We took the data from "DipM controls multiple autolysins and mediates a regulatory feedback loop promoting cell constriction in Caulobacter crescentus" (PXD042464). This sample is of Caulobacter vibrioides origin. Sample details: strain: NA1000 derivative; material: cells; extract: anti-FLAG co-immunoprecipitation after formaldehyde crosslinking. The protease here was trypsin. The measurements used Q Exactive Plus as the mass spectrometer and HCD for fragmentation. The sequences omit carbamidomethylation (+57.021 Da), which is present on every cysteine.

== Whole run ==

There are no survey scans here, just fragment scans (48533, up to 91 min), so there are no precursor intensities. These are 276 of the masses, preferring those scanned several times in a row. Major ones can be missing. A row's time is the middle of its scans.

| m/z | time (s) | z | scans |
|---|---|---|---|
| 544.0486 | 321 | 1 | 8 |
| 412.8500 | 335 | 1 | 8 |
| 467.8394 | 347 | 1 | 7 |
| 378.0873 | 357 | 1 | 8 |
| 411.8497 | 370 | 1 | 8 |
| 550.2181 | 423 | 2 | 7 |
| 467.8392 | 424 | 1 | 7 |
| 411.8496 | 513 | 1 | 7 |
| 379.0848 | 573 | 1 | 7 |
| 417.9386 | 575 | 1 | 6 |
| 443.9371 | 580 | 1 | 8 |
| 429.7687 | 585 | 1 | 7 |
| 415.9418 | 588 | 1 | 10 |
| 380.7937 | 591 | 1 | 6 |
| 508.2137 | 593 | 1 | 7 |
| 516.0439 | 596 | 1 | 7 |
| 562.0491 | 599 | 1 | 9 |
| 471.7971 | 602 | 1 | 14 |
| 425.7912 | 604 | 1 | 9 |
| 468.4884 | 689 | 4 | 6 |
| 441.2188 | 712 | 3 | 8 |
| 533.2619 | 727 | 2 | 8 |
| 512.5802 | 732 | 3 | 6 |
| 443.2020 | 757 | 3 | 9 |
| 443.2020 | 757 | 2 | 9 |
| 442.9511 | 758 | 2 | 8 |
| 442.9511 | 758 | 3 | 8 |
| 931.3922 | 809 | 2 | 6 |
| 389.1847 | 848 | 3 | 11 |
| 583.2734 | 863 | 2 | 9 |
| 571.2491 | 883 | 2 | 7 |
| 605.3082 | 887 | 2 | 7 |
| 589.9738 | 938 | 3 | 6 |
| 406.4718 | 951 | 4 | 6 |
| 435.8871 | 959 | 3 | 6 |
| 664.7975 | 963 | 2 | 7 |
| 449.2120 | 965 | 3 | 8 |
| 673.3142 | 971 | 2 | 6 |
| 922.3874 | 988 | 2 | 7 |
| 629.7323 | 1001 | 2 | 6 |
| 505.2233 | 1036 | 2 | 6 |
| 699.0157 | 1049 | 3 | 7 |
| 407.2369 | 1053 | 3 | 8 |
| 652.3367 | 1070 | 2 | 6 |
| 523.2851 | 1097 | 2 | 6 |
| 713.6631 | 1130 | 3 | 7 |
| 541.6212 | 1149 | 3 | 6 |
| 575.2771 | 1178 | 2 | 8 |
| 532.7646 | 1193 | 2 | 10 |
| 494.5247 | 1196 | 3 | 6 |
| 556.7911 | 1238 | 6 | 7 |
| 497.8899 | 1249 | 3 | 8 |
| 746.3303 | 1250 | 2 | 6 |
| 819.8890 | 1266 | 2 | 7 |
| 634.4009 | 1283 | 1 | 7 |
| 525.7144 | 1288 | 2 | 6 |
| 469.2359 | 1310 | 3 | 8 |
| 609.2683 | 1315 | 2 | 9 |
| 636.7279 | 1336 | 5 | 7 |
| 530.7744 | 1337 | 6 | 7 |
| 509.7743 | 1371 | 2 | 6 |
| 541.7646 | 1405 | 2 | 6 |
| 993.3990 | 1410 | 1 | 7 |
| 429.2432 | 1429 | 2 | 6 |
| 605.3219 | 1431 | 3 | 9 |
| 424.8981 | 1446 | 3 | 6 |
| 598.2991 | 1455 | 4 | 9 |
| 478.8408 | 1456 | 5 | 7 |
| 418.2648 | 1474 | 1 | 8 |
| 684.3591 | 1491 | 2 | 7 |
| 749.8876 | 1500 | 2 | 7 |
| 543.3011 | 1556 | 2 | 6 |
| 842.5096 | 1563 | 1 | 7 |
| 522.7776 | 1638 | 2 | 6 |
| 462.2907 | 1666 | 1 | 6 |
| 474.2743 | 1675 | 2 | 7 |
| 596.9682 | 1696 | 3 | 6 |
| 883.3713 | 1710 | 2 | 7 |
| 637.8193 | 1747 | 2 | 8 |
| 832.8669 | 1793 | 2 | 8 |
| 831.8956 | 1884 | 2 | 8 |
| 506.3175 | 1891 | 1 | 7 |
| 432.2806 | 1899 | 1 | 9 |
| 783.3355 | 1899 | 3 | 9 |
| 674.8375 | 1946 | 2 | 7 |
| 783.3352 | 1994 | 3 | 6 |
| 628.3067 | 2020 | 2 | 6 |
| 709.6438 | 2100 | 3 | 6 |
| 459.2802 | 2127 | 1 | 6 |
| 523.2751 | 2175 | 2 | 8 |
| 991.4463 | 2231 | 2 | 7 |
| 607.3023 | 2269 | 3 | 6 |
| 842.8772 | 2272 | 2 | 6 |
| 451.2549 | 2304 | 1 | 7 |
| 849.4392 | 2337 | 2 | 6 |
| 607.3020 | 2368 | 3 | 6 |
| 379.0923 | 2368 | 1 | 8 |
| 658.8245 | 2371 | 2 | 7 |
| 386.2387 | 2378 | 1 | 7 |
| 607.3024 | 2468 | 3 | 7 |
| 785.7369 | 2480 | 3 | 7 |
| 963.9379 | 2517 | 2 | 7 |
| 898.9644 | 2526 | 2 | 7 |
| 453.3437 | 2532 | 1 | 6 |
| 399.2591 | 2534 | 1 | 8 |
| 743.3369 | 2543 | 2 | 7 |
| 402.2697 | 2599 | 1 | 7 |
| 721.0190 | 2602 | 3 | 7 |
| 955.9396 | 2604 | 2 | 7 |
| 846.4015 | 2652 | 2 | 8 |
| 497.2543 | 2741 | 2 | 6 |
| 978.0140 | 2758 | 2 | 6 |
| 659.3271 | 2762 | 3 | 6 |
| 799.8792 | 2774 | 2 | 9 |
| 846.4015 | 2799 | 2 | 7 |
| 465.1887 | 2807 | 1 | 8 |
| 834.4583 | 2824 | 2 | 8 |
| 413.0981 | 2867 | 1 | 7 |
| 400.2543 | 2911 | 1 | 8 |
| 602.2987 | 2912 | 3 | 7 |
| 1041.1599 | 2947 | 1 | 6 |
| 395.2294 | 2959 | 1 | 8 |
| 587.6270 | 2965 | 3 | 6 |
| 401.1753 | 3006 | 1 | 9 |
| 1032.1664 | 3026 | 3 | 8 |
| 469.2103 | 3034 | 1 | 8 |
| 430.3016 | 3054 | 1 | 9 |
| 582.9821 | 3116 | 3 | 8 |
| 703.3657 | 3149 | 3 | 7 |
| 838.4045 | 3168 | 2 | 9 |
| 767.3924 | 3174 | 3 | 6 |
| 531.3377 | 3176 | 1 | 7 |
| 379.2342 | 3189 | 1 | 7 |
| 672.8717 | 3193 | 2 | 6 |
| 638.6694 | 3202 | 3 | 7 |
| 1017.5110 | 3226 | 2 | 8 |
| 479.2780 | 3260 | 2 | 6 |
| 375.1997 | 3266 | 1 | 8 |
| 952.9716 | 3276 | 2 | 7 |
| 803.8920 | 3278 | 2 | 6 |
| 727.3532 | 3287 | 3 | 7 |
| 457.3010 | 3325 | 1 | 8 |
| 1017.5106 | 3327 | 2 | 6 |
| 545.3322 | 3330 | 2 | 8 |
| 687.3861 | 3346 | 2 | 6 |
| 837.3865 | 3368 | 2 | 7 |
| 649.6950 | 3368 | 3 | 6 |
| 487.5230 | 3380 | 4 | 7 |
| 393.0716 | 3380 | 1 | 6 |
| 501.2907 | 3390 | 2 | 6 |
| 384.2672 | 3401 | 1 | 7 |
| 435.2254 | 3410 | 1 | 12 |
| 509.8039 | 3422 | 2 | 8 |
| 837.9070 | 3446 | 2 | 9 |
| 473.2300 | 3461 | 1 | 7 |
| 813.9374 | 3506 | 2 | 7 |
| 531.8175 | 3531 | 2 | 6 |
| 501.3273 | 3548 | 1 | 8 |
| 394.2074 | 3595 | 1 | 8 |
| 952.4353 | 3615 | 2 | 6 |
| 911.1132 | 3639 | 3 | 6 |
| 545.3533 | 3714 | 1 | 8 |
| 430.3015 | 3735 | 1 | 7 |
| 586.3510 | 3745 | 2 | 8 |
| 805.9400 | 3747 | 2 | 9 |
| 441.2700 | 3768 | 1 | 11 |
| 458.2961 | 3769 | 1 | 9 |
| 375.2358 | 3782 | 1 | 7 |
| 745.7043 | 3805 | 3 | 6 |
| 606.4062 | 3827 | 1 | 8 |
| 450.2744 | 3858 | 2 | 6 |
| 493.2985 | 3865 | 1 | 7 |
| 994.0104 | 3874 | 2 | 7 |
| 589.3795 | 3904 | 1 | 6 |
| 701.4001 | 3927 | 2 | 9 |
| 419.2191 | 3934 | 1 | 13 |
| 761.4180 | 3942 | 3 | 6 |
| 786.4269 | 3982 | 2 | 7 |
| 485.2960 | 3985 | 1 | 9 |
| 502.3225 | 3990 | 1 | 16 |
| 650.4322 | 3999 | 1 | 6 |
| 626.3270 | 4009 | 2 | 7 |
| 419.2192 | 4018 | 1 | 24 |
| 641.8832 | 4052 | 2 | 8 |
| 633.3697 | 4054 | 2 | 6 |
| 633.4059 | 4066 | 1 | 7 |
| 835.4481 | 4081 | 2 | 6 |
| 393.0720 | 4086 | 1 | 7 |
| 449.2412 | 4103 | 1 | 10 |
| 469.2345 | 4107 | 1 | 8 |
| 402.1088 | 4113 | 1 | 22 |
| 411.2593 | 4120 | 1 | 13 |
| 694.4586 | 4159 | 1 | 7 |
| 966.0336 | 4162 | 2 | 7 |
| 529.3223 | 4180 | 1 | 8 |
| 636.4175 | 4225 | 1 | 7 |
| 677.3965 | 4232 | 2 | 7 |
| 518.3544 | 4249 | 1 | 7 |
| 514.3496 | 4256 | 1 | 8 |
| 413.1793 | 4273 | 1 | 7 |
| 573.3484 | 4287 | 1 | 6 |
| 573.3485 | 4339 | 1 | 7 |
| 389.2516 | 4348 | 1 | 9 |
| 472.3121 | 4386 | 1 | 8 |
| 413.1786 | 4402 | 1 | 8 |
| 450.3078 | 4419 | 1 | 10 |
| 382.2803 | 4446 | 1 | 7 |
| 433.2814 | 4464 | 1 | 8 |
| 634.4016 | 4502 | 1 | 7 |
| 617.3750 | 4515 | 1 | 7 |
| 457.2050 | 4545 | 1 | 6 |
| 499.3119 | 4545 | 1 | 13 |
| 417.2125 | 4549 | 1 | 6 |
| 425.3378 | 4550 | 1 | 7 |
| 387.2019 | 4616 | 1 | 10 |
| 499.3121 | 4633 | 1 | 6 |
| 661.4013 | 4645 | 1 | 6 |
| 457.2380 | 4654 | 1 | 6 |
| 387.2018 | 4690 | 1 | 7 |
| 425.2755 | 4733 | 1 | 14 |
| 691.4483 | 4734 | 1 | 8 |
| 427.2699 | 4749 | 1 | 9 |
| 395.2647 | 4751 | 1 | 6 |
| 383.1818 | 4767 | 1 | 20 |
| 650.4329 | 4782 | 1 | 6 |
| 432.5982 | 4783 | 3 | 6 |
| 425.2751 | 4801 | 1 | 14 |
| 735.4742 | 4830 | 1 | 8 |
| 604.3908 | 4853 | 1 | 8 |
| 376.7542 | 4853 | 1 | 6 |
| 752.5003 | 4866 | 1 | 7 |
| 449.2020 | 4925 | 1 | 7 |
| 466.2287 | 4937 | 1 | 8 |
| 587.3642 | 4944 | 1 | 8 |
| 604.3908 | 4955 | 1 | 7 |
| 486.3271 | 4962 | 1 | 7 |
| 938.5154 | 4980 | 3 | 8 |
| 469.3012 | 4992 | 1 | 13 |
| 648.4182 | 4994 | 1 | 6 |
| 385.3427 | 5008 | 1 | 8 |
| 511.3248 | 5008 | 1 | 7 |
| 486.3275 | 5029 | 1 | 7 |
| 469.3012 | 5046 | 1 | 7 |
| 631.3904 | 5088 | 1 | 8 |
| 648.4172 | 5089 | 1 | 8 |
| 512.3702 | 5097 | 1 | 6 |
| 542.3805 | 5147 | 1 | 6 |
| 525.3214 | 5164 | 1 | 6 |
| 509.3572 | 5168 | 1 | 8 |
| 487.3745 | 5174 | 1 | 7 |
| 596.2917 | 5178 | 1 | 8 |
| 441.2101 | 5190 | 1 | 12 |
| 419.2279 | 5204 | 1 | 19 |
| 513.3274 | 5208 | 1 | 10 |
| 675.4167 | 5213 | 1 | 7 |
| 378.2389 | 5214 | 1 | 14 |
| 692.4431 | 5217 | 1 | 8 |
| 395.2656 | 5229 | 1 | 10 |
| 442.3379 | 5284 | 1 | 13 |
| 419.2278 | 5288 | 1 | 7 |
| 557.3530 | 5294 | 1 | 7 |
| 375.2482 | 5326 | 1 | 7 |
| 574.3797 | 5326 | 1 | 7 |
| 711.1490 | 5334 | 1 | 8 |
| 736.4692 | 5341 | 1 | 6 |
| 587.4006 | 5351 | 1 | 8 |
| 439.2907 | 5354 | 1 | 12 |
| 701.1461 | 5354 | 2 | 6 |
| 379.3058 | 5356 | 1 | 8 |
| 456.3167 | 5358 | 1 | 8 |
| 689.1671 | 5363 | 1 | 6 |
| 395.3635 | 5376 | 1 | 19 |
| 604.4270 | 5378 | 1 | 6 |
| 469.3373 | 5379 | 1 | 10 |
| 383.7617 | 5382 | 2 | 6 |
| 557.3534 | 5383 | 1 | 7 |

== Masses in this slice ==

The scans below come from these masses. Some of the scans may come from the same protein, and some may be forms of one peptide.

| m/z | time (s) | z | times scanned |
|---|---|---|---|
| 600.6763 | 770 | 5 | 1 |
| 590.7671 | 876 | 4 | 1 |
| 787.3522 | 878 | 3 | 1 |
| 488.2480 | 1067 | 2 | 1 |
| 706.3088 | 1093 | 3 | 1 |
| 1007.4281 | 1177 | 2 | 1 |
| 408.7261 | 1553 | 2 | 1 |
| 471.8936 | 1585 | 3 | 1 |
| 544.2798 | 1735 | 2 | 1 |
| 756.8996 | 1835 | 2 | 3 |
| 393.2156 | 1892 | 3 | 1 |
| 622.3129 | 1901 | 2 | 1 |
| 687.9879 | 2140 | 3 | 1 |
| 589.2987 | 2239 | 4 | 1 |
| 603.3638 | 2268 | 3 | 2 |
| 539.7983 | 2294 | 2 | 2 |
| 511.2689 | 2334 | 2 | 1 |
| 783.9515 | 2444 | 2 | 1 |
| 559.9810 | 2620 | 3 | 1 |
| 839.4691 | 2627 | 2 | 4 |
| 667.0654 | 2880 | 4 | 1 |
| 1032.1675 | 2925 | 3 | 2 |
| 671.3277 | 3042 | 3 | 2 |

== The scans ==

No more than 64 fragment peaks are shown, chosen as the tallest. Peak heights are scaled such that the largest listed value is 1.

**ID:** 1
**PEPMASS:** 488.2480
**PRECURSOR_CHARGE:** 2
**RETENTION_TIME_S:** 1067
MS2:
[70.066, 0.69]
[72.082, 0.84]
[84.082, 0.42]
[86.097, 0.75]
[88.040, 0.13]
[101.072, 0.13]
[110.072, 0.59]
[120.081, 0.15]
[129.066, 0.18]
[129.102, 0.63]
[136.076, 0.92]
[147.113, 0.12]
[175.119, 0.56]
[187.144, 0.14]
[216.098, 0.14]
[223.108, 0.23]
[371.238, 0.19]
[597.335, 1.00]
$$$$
Ion assignments:
y1 175.12
y3 371.24
y5 597.34
b2 129.07
b3 216.10
a2 101.07
immonium P 70.07
immonium V 72.08
immonium Y 136.08
Possible sequences:
* GASYPEPVR (confidence 99%)
From: Pyridoxine 5'-phosphate synthase (pdxJ, B8H623)

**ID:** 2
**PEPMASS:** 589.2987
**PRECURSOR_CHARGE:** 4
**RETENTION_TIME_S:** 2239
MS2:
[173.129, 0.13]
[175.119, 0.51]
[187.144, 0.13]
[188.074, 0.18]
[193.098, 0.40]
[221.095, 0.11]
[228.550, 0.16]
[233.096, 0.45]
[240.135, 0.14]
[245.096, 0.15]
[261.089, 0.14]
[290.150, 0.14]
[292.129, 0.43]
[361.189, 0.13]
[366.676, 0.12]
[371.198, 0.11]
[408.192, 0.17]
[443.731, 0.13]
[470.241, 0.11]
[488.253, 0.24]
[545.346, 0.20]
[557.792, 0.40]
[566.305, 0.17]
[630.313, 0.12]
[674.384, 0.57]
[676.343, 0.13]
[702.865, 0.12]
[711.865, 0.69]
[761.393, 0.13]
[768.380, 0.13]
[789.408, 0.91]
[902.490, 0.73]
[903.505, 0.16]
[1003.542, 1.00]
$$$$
Ion assignments:
y1 175.12
y4 545.35
y5 674.38
y6 789.41
y7 902.49
y8 1003.54
y9++ 566.31
y11++ 676.34
y12++ 711.87
y13++ 761.39
b2 261.09
b4 488.25
b6++ 366.68
y9-NH3++ 557.79
y12-H2O++ 702.87
b4-H2O 470.24
b7-H2O++ 408.19
a2 233.10
a3 361.19
internal PM(+15.99) 245.10
internal YQ 292.13
Possible sequences:
* MEKVPM(+15.99)TVAGYQTLDEELKR (confidence 99%)
From: Transcription elongation factor GreA (greA, B8H1V7)

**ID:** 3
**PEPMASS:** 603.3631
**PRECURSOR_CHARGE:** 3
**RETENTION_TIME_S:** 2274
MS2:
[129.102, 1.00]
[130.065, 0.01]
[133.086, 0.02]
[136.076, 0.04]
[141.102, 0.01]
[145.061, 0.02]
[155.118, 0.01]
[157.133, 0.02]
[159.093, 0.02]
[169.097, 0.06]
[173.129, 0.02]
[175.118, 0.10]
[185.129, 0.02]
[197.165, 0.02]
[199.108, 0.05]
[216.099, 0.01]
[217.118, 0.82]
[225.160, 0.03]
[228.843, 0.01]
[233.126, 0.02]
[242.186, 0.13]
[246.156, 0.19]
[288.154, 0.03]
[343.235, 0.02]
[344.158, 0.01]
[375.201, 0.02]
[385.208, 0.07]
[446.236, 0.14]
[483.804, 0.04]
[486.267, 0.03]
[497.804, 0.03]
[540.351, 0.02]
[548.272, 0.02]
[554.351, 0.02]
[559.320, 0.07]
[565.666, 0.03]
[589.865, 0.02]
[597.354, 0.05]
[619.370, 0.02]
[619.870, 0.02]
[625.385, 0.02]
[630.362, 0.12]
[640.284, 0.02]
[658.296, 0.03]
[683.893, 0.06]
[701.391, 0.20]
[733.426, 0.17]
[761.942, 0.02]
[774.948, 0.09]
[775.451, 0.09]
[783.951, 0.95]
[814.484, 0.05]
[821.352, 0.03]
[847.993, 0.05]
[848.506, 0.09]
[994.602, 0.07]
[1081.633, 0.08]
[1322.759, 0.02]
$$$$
Ion assignments:
y1 175.12
y2 246.16
y3 375.20
y4 446.24
y5 559.32
y6 630.36
y7 701.39
y8 814.48
y11 1081.63
y12++ 619.37
y13++ 683.89
y14++ 733.43
y15++ 783.95
y16++ 847.99
y16+++ 565.67
b2 242.19
b3 343.24
b9 994.60
b9++ 497.80
b10++ 554.35
b11++ 589.87
b12++ 625.39
y15-H2O++ 774.95
b2-NH3 225.16
precursor-H2O+++ 597.35
internal PA-CO 141.10
internal IA-CO 157.13
internal PA 169.10
internal IA 185.13
internal TVER 486.27
y12++ isotope 619.87
y15-H2O++ isotope 775.45
Possible sequences:
* LKTVERPAVIAAIAEAR (confidence 99%)
From: Transcription elongation factor GreA (greA, B8H1V7)
Likely interfering peptide: SGAQGWAYPAPT/2 at m/z 603.28, with b2 145.06, b3 216.10, y2 217.12, y3 288.15, b4 344.16, y4 385.21, y5 548.27, b7 658.30, b8 821.35

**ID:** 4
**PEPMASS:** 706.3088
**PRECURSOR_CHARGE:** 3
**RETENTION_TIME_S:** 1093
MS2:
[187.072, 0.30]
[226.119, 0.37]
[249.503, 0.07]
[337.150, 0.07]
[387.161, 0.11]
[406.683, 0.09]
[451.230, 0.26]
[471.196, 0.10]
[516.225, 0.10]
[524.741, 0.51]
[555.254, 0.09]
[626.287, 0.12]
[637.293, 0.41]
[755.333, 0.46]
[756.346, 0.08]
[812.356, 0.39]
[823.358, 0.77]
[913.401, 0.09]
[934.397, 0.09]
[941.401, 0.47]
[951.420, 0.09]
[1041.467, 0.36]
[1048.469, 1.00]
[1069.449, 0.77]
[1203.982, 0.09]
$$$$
Ion assignments:
y3 451.23
y3++ 226.12
y5 637.29
y7 823.36
y8 951.42
y9 1048.47
y9++ 524.74
b3 387.16
b5 555.25
b6 626.29
b7 755.33
b8 812.36
b8++ 406.68
b9 941.40
b9++ 471.20
b10 1069.45
y8-NH3 934.40
y9-NH3++ 516.23
a9 913.40
a10 1041.47
internal EG 187.07
Possible sequences:
* DDRPAAEGEQPQGEGEFRE (confidence 99%)
From: DUF4167 domain-containing protein (CCNA_00920, A0A0H3C6N5)

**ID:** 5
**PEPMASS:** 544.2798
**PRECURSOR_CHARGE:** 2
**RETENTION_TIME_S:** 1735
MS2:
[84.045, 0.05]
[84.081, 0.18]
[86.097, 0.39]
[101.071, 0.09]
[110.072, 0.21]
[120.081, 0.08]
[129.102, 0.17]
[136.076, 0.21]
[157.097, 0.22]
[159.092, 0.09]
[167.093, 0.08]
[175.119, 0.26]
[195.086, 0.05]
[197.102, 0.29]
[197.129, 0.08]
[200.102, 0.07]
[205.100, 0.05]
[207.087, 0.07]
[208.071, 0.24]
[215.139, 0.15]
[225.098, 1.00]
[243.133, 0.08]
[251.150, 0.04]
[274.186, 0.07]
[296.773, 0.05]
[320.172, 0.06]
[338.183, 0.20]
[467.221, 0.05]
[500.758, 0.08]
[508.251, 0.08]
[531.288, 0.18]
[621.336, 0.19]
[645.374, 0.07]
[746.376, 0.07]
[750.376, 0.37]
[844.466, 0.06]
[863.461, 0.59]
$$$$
Ion assignments:
y1 175.12
y4 508.25
y5 621.34
y6 750.38
y7 863.46
y8++ 500.76
b2 225.10
b3 338.18
b4 467.22
b2-H2O 207.09
b3-H2O 320.17
a2 197.10
internal LE-CO 215.14
internal LE 243.13
internal HL 251.15
immonium E-H2O 84.05
immonium L/I 86.10
immonium H 110.07
immonium F 120.08
Possible sequences:
* SHLEIFGER (confidence 99%)
From: Dimethylallyltransferase/geranyltranstransferase (CCNA_02150, A0A0H3C9P5)

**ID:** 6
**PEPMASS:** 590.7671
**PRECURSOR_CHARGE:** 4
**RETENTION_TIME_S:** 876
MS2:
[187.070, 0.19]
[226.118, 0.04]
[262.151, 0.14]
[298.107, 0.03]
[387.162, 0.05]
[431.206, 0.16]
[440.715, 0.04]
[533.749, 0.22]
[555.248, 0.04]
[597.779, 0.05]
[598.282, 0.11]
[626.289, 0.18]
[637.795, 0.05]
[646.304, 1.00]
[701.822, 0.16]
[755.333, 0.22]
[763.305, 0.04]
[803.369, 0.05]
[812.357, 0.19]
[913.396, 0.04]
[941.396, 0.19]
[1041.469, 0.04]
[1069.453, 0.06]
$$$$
Against scan 4, the neutral mass is about 243.13 Da heavier. The peaks in common include that scan's b3, b5, b6, b7, b8, b9 and b10. Shifted by that mass, divided by the ion's charge: that scan's y9++ to 646.30 (y11++ here).
Ion assignments:
y2 262.15
y7++ 440.72
y9++ 533.75
y10++ 597.78
y11++ 646.30
y11+++ 431.21
y14++ 803.37
b3 387.16
b5 555.25
b6 626.29
b7 755.33
b8 812.36
b9 941.40
b10 1069.45
y11-NH3++ 637.80
y12-NH3++ 701.82
a9 913.40
internal EG 187.07
internal QP 226.12
Possible sequences:
* DDRPAAEGEQPQGEGEFRESR (confidence 99%)
From: DUF4167 domain-containing protein (CCNA_00920, A0A0H3C6N5)

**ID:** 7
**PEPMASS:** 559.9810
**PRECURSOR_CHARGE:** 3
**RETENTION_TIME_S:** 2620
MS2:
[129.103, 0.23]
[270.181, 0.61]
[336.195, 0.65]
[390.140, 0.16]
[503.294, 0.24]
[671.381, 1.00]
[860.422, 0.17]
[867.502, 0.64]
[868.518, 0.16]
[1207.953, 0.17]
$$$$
Ion assignments:
y5 503.29
y7 671.38
y7++ 336.20
y9 867.50
b3 270.18
a2 129.10
Possible sequences:
* GVIVPGNSSPVPALSAGR (confidence 60%)
From: NADH-quinone oxidoreductase subunit B (nuoB, B8GWV5), if the peptide is right

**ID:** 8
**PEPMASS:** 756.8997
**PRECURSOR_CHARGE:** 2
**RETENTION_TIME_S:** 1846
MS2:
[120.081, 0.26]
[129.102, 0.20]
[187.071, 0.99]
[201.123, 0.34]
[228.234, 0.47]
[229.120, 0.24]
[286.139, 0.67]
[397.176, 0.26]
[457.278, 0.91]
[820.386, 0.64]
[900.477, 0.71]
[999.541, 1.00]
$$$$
Ion assignments:
y5 457.28
y9 900.48
y10 999.54
b2 229.12
b3 286.14
y1-H2O 129.10
b4-H2O 397.18
a2 201.12
internal GE 187.07
Possible sequences:
* EVGEVVEVNTPGGVK (confidence 90%)
From: Transcription elongation factor GreA (greA, B8H1V7)

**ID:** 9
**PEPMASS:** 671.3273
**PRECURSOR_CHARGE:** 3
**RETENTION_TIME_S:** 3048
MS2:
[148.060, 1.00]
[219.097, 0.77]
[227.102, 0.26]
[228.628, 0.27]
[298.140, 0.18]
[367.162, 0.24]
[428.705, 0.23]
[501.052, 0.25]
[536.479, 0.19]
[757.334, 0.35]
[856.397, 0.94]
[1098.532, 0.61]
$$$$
Ion assignments:
y1 148.06
y2 219.10
b7 757.33
b8 856.40
b8++ 428.71
b10 1098.53
internal EP 227.10
internal PEA 298.14
Possible sequences:
* GERDPMAVIEPEASPLTAE (confidence 90%)
From: DUF4167 domain-containing protein (CCNA_00920, A0A0H3C6N5)

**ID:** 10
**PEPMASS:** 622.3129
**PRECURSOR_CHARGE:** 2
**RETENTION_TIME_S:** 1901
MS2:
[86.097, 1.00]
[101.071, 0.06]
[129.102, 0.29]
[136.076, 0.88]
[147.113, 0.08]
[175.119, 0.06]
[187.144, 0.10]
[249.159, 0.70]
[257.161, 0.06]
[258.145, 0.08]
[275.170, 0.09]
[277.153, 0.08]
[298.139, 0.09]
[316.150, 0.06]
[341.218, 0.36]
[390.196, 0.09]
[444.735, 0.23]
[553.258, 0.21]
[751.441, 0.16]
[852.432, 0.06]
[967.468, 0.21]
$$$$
Ion assignments:
y1 147.11
y2 275.17
y3 390.20
y4 553.26
y8 967.47
b2 277.15
y1-H2O 129.10
y2-H2O 257.16
y2-NH3 258.15
a2 249.16
internal DSL-H2O 298.14
internal DSL 316.15
immonium L/I 86.10
immonium Q 101.07
immonium Y 136.08
Possible sequences:
* LYDSLVYDQK (confidence 99%)
From: Peptidase, M16 family (CCNA_03699, A0A0H3CC94)

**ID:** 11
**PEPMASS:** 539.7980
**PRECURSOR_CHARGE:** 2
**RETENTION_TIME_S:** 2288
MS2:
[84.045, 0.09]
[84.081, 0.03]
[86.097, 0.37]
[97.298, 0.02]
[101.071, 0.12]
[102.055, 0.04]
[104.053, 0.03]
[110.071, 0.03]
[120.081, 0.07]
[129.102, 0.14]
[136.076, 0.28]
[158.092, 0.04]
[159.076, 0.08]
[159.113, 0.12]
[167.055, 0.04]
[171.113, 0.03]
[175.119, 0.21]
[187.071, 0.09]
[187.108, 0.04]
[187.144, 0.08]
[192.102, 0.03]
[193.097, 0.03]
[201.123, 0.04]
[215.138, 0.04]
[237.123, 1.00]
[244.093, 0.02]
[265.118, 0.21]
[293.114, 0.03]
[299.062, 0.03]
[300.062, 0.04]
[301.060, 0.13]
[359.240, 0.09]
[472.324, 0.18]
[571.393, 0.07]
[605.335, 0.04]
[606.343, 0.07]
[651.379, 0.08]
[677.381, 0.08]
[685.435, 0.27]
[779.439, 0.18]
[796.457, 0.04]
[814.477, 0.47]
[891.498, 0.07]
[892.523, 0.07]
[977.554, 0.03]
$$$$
Ion assignments:
y1 175.12
y3 359.24
y4 472.32
y5 571.39
y6 685.44
y7 814.48
b2 265.12
y1-NH3 158.09
a2 237.12
internal EN 244.09
internal YE 293.11
immonium E-H2O 84.05
immonium L/I 86.10
immonium E 102.06
immonium Y 136.08
Possible sequences:
* TYENVLALR (confidence 99%)
From: GMP synthase [glutamine-hydrolyzing] (guaA, B8GVI7)

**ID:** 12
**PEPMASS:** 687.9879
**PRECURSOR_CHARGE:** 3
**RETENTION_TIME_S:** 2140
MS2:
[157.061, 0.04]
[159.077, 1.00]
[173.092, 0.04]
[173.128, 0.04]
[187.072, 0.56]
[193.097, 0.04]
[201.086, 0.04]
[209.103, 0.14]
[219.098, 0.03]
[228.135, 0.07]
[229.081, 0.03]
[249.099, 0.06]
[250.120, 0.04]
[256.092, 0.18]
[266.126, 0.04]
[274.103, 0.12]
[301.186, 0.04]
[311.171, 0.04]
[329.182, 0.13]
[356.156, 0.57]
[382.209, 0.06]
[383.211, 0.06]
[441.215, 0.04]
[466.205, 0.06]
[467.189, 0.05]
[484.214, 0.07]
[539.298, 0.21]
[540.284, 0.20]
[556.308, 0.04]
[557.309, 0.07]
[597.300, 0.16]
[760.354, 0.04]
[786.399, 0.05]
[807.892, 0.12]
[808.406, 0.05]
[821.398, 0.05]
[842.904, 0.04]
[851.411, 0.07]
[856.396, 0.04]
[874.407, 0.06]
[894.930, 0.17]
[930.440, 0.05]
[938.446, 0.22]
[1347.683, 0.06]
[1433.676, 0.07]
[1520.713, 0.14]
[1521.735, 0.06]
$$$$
Ion assignments:
y2 219.10
y3 356.16
y4 484.21
y5 597.30
y7 874.41
y14++ 807.89
y15++ 851.41
y16++ 894.93
y17++ 938.45
b2 187.07
b3 274.10
y2-H2O 201.09
y4-H2O 466.21
y4-NH3 467.19
y7-H2O 856.40
y15-NH3++ 842.90
b3-H2O 256.09
a2 159.08
internal HA 209.10
internal QH 266.13
Possible sequences:
* DASSSGDRVLAENYLQHAE (confidence 99%)
From: DUF4167 domain-containing protein (CCNA_00920, A0A0H3C6N5)

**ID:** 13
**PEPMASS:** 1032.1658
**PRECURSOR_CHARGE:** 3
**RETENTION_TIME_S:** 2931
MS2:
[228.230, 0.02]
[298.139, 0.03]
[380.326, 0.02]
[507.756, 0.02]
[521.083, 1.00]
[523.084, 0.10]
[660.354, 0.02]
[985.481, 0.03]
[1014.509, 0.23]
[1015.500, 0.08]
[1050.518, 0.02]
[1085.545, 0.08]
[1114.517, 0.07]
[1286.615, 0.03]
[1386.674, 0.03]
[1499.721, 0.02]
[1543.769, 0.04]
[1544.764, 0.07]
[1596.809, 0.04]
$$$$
Ion assignments:
y6 660.35
y10 1014.51
y10++ 507.76
y11 1085.55
y14 1386.67
y16 1596.81
b9 985.48
b10 1114.52
internal PEA 298.14
Possible sequences:
* GERDPM(+15.99)AVIEPEASPLTAEAPAGEGSPMLR (confidence 60%)
From: DUF4167 domain-containing protein (CCNA_00920, A0A0H3C6N5), if the peptide is right

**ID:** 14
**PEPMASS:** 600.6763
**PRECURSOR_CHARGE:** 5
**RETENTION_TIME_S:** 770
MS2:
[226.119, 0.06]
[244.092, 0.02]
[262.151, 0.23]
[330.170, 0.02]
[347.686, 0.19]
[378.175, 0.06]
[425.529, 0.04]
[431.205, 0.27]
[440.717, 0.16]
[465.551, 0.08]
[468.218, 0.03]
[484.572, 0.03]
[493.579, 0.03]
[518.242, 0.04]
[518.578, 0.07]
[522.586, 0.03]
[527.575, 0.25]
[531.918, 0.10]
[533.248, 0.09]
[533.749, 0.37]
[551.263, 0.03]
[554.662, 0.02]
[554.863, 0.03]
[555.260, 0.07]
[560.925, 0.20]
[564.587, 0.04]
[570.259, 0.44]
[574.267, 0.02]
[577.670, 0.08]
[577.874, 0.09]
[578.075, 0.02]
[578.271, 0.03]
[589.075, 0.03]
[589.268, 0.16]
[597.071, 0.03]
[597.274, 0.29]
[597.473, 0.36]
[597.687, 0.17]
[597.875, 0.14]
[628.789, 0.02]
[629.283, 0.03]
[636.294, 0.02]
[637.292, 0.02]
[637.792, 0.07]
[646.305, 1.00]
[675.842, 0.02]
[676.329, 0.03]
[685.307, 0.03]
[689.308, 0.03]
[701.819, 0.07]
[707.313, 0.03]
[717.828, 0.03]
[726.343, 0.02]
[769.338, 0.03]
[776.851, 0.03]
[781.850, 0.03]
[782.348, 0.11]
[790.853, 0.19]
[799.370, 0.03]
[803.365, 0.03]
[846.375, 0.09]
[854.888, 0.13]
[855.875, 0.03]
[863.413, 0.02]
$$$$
Relative to scan 6, this peptide measures about 639.31 Da heavier. Shared peaks include that scan's y2, y7++, y9++, y11++, y11+++ and y14++.
Ion assignments:
y2 262.15
y5++ 347.69
y7++ 440.72
y9++ 533.75
y11++ 646.31
y11+++ 431.21
y14++ 803.37
y25^5 577.67
b6++ 378.18
b12+++ 465.55
b14++ 790.85
b14+++ 527.58
b15++ 854.89
b15+++ 570.26
b19+++ 707.31
b21+++ 769.34
y11-NH3++ 637.79
y12-NH3++ 701.82
b10-NH3++ 589.27
b12-NH3++ 689.31
b13-NH3++ 717.83
b14-H2O++ 781.85
b14-NH3++ 782.35
b15-NH3++ 846.38
precursor-H2O^5 597.07
precursor-NH3^5 597.27
internal QP 226.12
internal GEG 244.09
y25^5 isotope 577.87
y25^5 2nd isotope 578.08
y25^5 3rd isotope 578.27
precursor-NH3^5 isotope 597.47
Possible sequences:
* DDRPRDDRPAAEGEQPQGEGEFRESR (confidence 90%)
From: DUF4167 domain-containing protein (CCNA_00920, A0A0H3C6N5)

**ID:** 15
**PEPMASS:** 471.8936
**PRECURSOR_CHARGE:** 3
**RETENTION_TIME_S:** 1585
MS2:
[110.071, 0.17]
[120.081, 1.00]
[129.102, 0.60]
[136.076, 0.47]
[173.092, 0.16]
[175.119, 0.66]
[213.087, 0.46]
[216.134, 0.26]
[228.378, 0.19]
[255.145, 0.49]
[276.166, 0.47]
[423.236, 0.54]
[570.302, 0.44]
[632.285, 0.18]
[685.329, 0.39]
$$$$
Ion assignments:
y1 175.12
y2 276.17
y3 423.24
y4 570.30
y5 685.33
b2 216.13
b6 632.29
internal TA 173.09
internal DP 213.09
immonium F 120.08
Possible sequences:
* SKTAEDPDFFTR (confidence 99%)
From: Carbonic anhydrase (CCNA_03684, A0A0H3CC78)

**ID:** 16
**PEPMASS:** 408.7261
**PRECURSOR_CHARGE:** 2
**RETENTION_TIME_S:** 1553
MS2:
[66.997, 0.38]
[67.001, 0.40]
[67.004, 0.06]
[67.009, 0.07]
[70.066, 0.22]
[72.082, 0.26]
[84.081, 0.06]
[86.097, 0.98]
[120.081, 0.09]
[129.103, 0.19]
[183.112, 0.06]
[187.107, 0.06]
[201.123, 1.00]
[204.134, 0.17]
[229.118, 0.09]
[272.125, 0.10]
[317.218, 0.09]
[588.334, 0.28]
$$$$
Ion assignments:
y2 204.13
y3 317.22
y6 588.33
b2 229.12
y1-H2O 129.10
y2-NH3 187.11
a2 201.12
internal AAE 272.13
immonium K-NH3 84.08
immonium L/I 86.10
Possible sequences:
* DIAAELGK (confidence 90%)
From: DUF3606 domain-containing protein (CCNA_00428, A0A0H3C5V9)

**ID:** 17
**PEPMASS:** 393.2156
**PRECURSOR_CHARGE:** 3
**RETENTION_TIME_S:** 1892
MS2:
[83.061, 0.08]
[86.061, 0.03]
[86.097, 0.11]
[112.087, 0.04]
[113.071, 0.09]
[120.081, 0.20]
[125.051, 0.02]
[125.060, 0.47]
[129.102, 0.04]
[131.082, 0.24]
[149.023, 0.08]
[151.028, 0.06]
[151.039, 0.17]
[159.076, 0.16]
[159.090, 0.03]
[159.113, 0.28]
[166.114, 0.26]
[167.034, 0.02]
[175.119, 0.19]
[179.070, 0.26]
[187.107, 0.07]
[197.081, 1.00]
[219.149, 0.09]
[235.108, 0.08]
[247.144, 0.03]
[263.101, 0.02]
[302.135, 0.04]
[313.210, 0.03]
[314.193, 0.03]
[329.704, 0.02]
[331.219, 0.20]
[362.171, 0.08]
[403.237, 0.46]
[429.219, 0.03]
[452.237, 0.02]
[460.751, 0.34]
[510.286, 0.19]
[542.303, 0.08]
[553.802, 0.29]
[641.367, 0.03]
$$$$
Ion assignments:
y1 175.12
y2 331.22
y2++ 166.11
y5++ 329.70
y6++ 403.24
y7++ 460.75
y8++ 510.29
y9++ 553.80
b2 159.08
y2-H2O 313.21
y2-NH3 314.19
y3-NH3 429.22
y4-NH3 542.30
y5-NH3 641.37
y7-NH3++ 452.24
a2 131.08
internal SV-CO 159.11
internal SV 187.11
internal FV-CO 219.15
internal DF-CO 235.11
internal FV 247.14
internal DF 263.10
internal SVD 302.14
internal VDF 362.17
immonium L/I 86.10
immonium R-NH3 112.09
immonium F 120.08
Possible sequences:
* ASVDFVLDRR (confidence 99%)
From: Dimethylallyltransferase/geranyltranstransferase (CCNA_02150, A0A0H3C9P5)

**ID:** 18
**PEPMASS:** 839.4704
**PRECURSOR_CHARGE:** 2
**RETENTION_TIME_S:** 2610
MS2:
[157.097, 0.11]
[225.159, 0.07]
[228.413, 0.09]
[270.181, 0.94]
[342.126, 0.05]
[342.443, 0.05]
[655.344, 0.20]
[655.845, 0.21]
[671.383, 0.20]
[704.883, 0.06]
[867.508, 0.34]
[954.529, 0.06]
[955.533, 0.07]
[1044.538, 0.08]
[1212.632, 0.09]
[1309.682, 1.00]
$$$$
Ion assignments:
y7 671.38
y9 867.51
y10 954.53
y13 1212.63
y14 1309.68
y14++ 655.34
y15++ 704.88
b2 157.10
b3 270.18
y14++ isotope 655.85
y10 isotope 955.53
Possible sequences:
* GVIVPGNSSPVPALSAGR (confidence 90%)
From: NADH-quinone oxidoreductase subunit B (nuoB, B8GWV5)

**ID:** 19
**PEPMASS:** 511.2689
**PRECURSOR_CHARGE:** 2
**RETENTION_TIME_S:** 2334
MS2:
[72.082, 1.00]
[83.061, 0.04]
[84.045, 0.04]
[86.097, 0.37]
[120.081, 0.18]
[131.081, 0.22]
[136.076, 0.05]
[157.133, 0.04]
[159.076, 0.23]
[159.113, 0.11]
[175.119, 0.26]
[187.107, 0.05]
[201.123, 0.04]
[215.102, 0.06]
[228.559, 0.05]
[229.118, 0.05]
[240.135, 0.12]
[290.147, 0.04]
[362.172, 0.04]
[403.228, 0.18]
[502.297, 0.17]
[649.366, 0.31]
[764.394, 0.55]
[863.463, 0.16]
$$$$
Ion assignments:
y1 175.12
y2 290.15
y3 403.23
y4 502.30
y5 649.37
y6 764.39
y7 863.46
b2 159.08
b3-H2O 240.14
a2 131.08
internal SV-CO 159.11
internal SV 187.11
internal LD-CO 201.12
internal VD 215.10
internal LD 229.12
internal VDF 362.17
immonium V 72.08
immonium L/I 86.10
immonium F 120.08
Possible sequences:
* ASVDFVLDR (confidence 99%)
From: Dimethylallyltransferase/geranyltranstransferase (CCNA_02150, A0A0H3C9P5)

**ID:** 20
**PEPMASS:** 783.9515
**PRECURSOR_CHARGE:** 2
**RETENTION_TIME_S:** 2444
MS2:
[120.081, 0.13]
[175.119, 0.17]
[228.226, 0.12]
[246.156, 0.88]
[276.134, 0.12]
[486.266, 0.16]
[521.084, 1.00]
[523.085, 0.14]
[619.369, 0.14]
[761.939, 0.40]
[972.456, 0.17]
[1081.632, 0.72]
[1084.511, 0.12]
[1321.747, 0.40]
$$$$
Against scan 3, this peptide measures about 241.18 Da lighter. Shared peaks include scan 3's y1, y2, y11 and y12++.
Ion assignments:
y1 175.12
y2 246.16
y11 1081.63
y12++ 619.37
b4 486.27
b13 1321.75
Possible sequences:
* TVERPAVIAAIAEAR (confidence 90%)
From: Transcription elongation factor GreA (greA, B8H1V7)

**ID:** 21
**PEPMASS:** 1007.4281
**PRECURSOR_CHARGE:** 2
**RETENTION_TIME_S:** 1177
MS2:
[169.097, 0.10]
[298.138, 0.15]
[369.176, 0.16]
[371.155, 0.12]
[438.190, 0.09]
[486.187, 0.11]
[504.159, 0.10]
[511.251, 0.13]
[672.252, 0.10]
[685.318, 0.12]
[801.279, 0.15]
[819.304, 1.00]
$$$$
Ion assignments:
y8 819.30
b2 169.10
b3 298.14
b4 369.18
b8 685.32
y8-H2O 801.28
internal PASD 371.16
internal PASDD 486.19
internal PAAEAA 511.25
Possible sequences:
* APEAASSAPAAEAAPASDDGEE (confidence 60%)
From: DUF4167 domain-containing protein (CCNA_00920, A0A0H3C6N5), if the peptide is right

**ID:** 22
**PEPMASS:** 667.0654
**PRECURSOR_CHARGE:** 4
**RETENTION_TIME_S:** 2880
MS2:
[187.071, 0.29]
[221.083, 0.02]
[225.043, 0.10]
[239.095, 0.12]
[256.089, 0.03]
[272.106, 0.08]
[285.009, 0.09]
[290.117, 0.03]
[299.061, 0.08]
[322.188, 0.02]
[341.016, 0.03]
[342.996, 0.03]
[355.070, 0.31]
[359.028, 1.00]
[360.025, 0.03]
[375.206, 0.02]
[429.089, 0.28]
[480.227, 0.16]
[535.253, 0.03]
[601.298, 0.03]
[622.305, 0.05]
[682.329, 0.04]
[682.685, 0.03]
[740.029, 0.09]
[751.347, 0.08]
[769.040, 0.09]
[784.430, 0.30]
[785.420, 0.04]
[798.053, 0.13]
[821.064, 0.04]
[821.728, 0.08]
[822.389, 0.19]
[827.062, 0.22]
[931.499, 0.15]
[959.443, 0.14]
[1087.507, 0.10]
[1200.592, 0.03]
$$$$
Compared with scan 12, this peptide measures about 603.29 Da heavier. Shared peaks include scan 12's b2. Shifted by that mass: that scan's y2 to 822.39 (y6 here), y3 to 959.44 (y7 here), y4 to 1087.51 (y8 here), y5 to 1200.59 (y9 here).
Ion assignments:
y2 322.19
y4 622.31
y5 751.35
y6 822.39
y7 959.44
y7++ 480.23
y8 1087.51
y9 1200.59
y10++ 682.33
y16+++ 682.69
y18+++ 740.03
y19+++ 769.04
y20+++ 798.05
y21+++ 827.06
b2 187.07
y8-H2O++ 535.25
b3-H2O 256.09
Possible sequences:
* DASSSGDRVLAENYLQHAEHYFR (confidence 99%)
From: DUF4167 domain-containing protein (CCNA_00920, A0A0H3C6N5)

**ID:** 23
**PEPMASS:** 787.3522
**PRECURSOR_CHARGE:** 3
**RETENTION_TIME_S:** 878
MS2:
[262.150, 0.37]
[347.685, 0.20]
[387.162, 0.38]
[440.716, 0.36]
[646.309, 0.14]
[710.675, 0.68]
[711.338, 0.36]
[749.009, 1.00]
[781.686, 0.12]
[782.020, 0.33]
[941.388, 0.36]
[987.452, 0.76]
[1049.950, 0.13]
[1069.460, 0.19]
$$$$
The same neutral mass as scan 6, in a different charge state and at about the same time. Recurring here: scan 6's b3, b9, b10, y2, y7++ and y11++.
Ion assignments:
y2 262.15
y5++ 347.69
y7++ 440.72
y11++ 646.31
y18++ 987.45
y20+++ 749.01
b3 387.16
b9 941.39
b10 1069.46
b19++ 1049.95
precursor-NH3+++ 781.69
precursor-NH3+++ isotope 782.02
Possible sequences:
* DDRPAAEGEQPQGEGEFRESR (confidence 90%)
From: DUF4167 domain-containing protein (CCNA_00920, A0A0H3C6N5)

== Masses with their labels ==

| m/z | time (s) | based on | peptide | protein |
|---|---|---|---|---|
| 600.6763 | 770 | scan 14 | DDRPRDDRPAAEGEQPQGEGEFRESR | DUF4167 domain-containing protein (A0A0H3C6N5) |
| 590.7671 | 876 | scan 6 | DDRPAAEGEQPQGEGEFRESR | DUF4167 domain-containing protein (A0A0H3C6N5) |
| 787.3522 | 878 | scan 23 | DDRPAAEGEQPQGEGEFRESR | DUF4167 domain-containing protein (A0A0H3C6N5) |
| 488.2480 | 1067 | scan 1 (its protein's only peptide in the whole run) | GASYPEPVR | pdxJ (rests on one peptide) |
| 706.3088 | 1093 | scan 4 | DDRPAAEGEQPQGEGEFRE | DUF4167 domain-containing protein (A0A0H3C6N5) |
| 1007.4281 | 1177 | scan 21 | APEAASSAPAAEAAPASDDGEE (uncertain) | DUF4167 domain-containing protein (A0A0H3C6N5), if the peptide is right |
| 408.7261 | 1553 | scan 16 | DIAAELGK | DUF3606 domain-containing protein (A0A0H3C5V9) |
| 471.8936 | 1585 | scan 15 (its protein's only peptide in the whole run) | SKTAEDPDFFTR | Carbonic anhydrase (A0A0H3CC78) (rests on one peptide) |
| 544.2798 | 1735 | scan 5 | SHLEIFGER | Dimethylallyltransferase/geranyltranstransferase (A0A0H3C9P5) |
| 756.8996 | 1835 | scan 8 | EVGEVVEVNTPGGVK | greA |
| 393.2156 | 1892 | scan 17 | ASVDFVLDRR | Dimethylallyltransferase/geranyltranstransferase (A0A0H3C9P5) |
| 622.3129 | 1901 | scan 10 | LYDSLVYDQK | Peptidase, M16 family (A0A0H3CC94) |
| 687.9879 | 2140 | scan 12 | DASSSGDRVLAENYLQHAE | DUF4167 domain-containing protein (A0A0H3C6N5) |
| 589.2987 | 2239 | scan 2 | MEKVPM(+15.99)TVAGYQTLDEELKR | greA |
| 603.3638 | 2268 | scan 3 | LKTVERPAVIAAIAEAR | greA |
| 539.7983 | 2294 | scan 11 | TYENVLALR | guaA |
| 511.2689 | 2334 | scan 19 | ASVDFVLDR | Dimethylallyltransferase/geranyltranstransferase (A0A0H3C9P5) |
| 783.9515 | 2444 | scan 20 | TVERPAVIAAIAEAR | greA |
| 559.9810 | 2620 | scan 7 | GVIVPGNSSPVPALSAGR (uncertain) | nuoB, if the peptide is right |
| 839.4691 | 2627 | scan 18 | GVIVPGNSSPVPALSAGR | nuoB |
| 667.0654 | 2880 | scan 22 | DASSSGDRVLAENYLQHAEHYFR | DUF4167 domain-containing protein (A0A0H3C6N5) |
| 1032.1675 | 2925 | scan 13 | GERDPM(+15.99)AVIEPEASPLTAEAPAGEGSPMLR (uncertain) | DUF4167 domain-containing protein (A0A0H3C6N5), if the peptide is right |
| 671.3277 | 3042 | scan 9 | GERDPMAVIEPEASPLTAE | DUF4167 domain-containing protein (A0A0H3C6N5) |

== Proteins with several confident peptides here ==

- Scans 2, 3, 8 and 20: 4 peptides of Transcription elongation factor GreA (greA, B8H1V7). These scans cover residues 1-37 and 133-147 of its 157 residues.
- Scans 4, 6, 9, 12, 14, 22 and 23: 6 peptides of DUF4167 domain-containing protein (CCNA_00920, A0A0H3C6N5). These scans cover residues 59-81, 230-255 and 272-290 of its 370 residues. Scans 13 and 21 may belong here too.
- Scans 5, 17 and 19: 3 peptides of Dimethylallyltransferase/geranyltranstransferase (CCNA_02150, A0A0H3C9P5). These scans cover residues 270-278 and 284-293 of its 294 residues.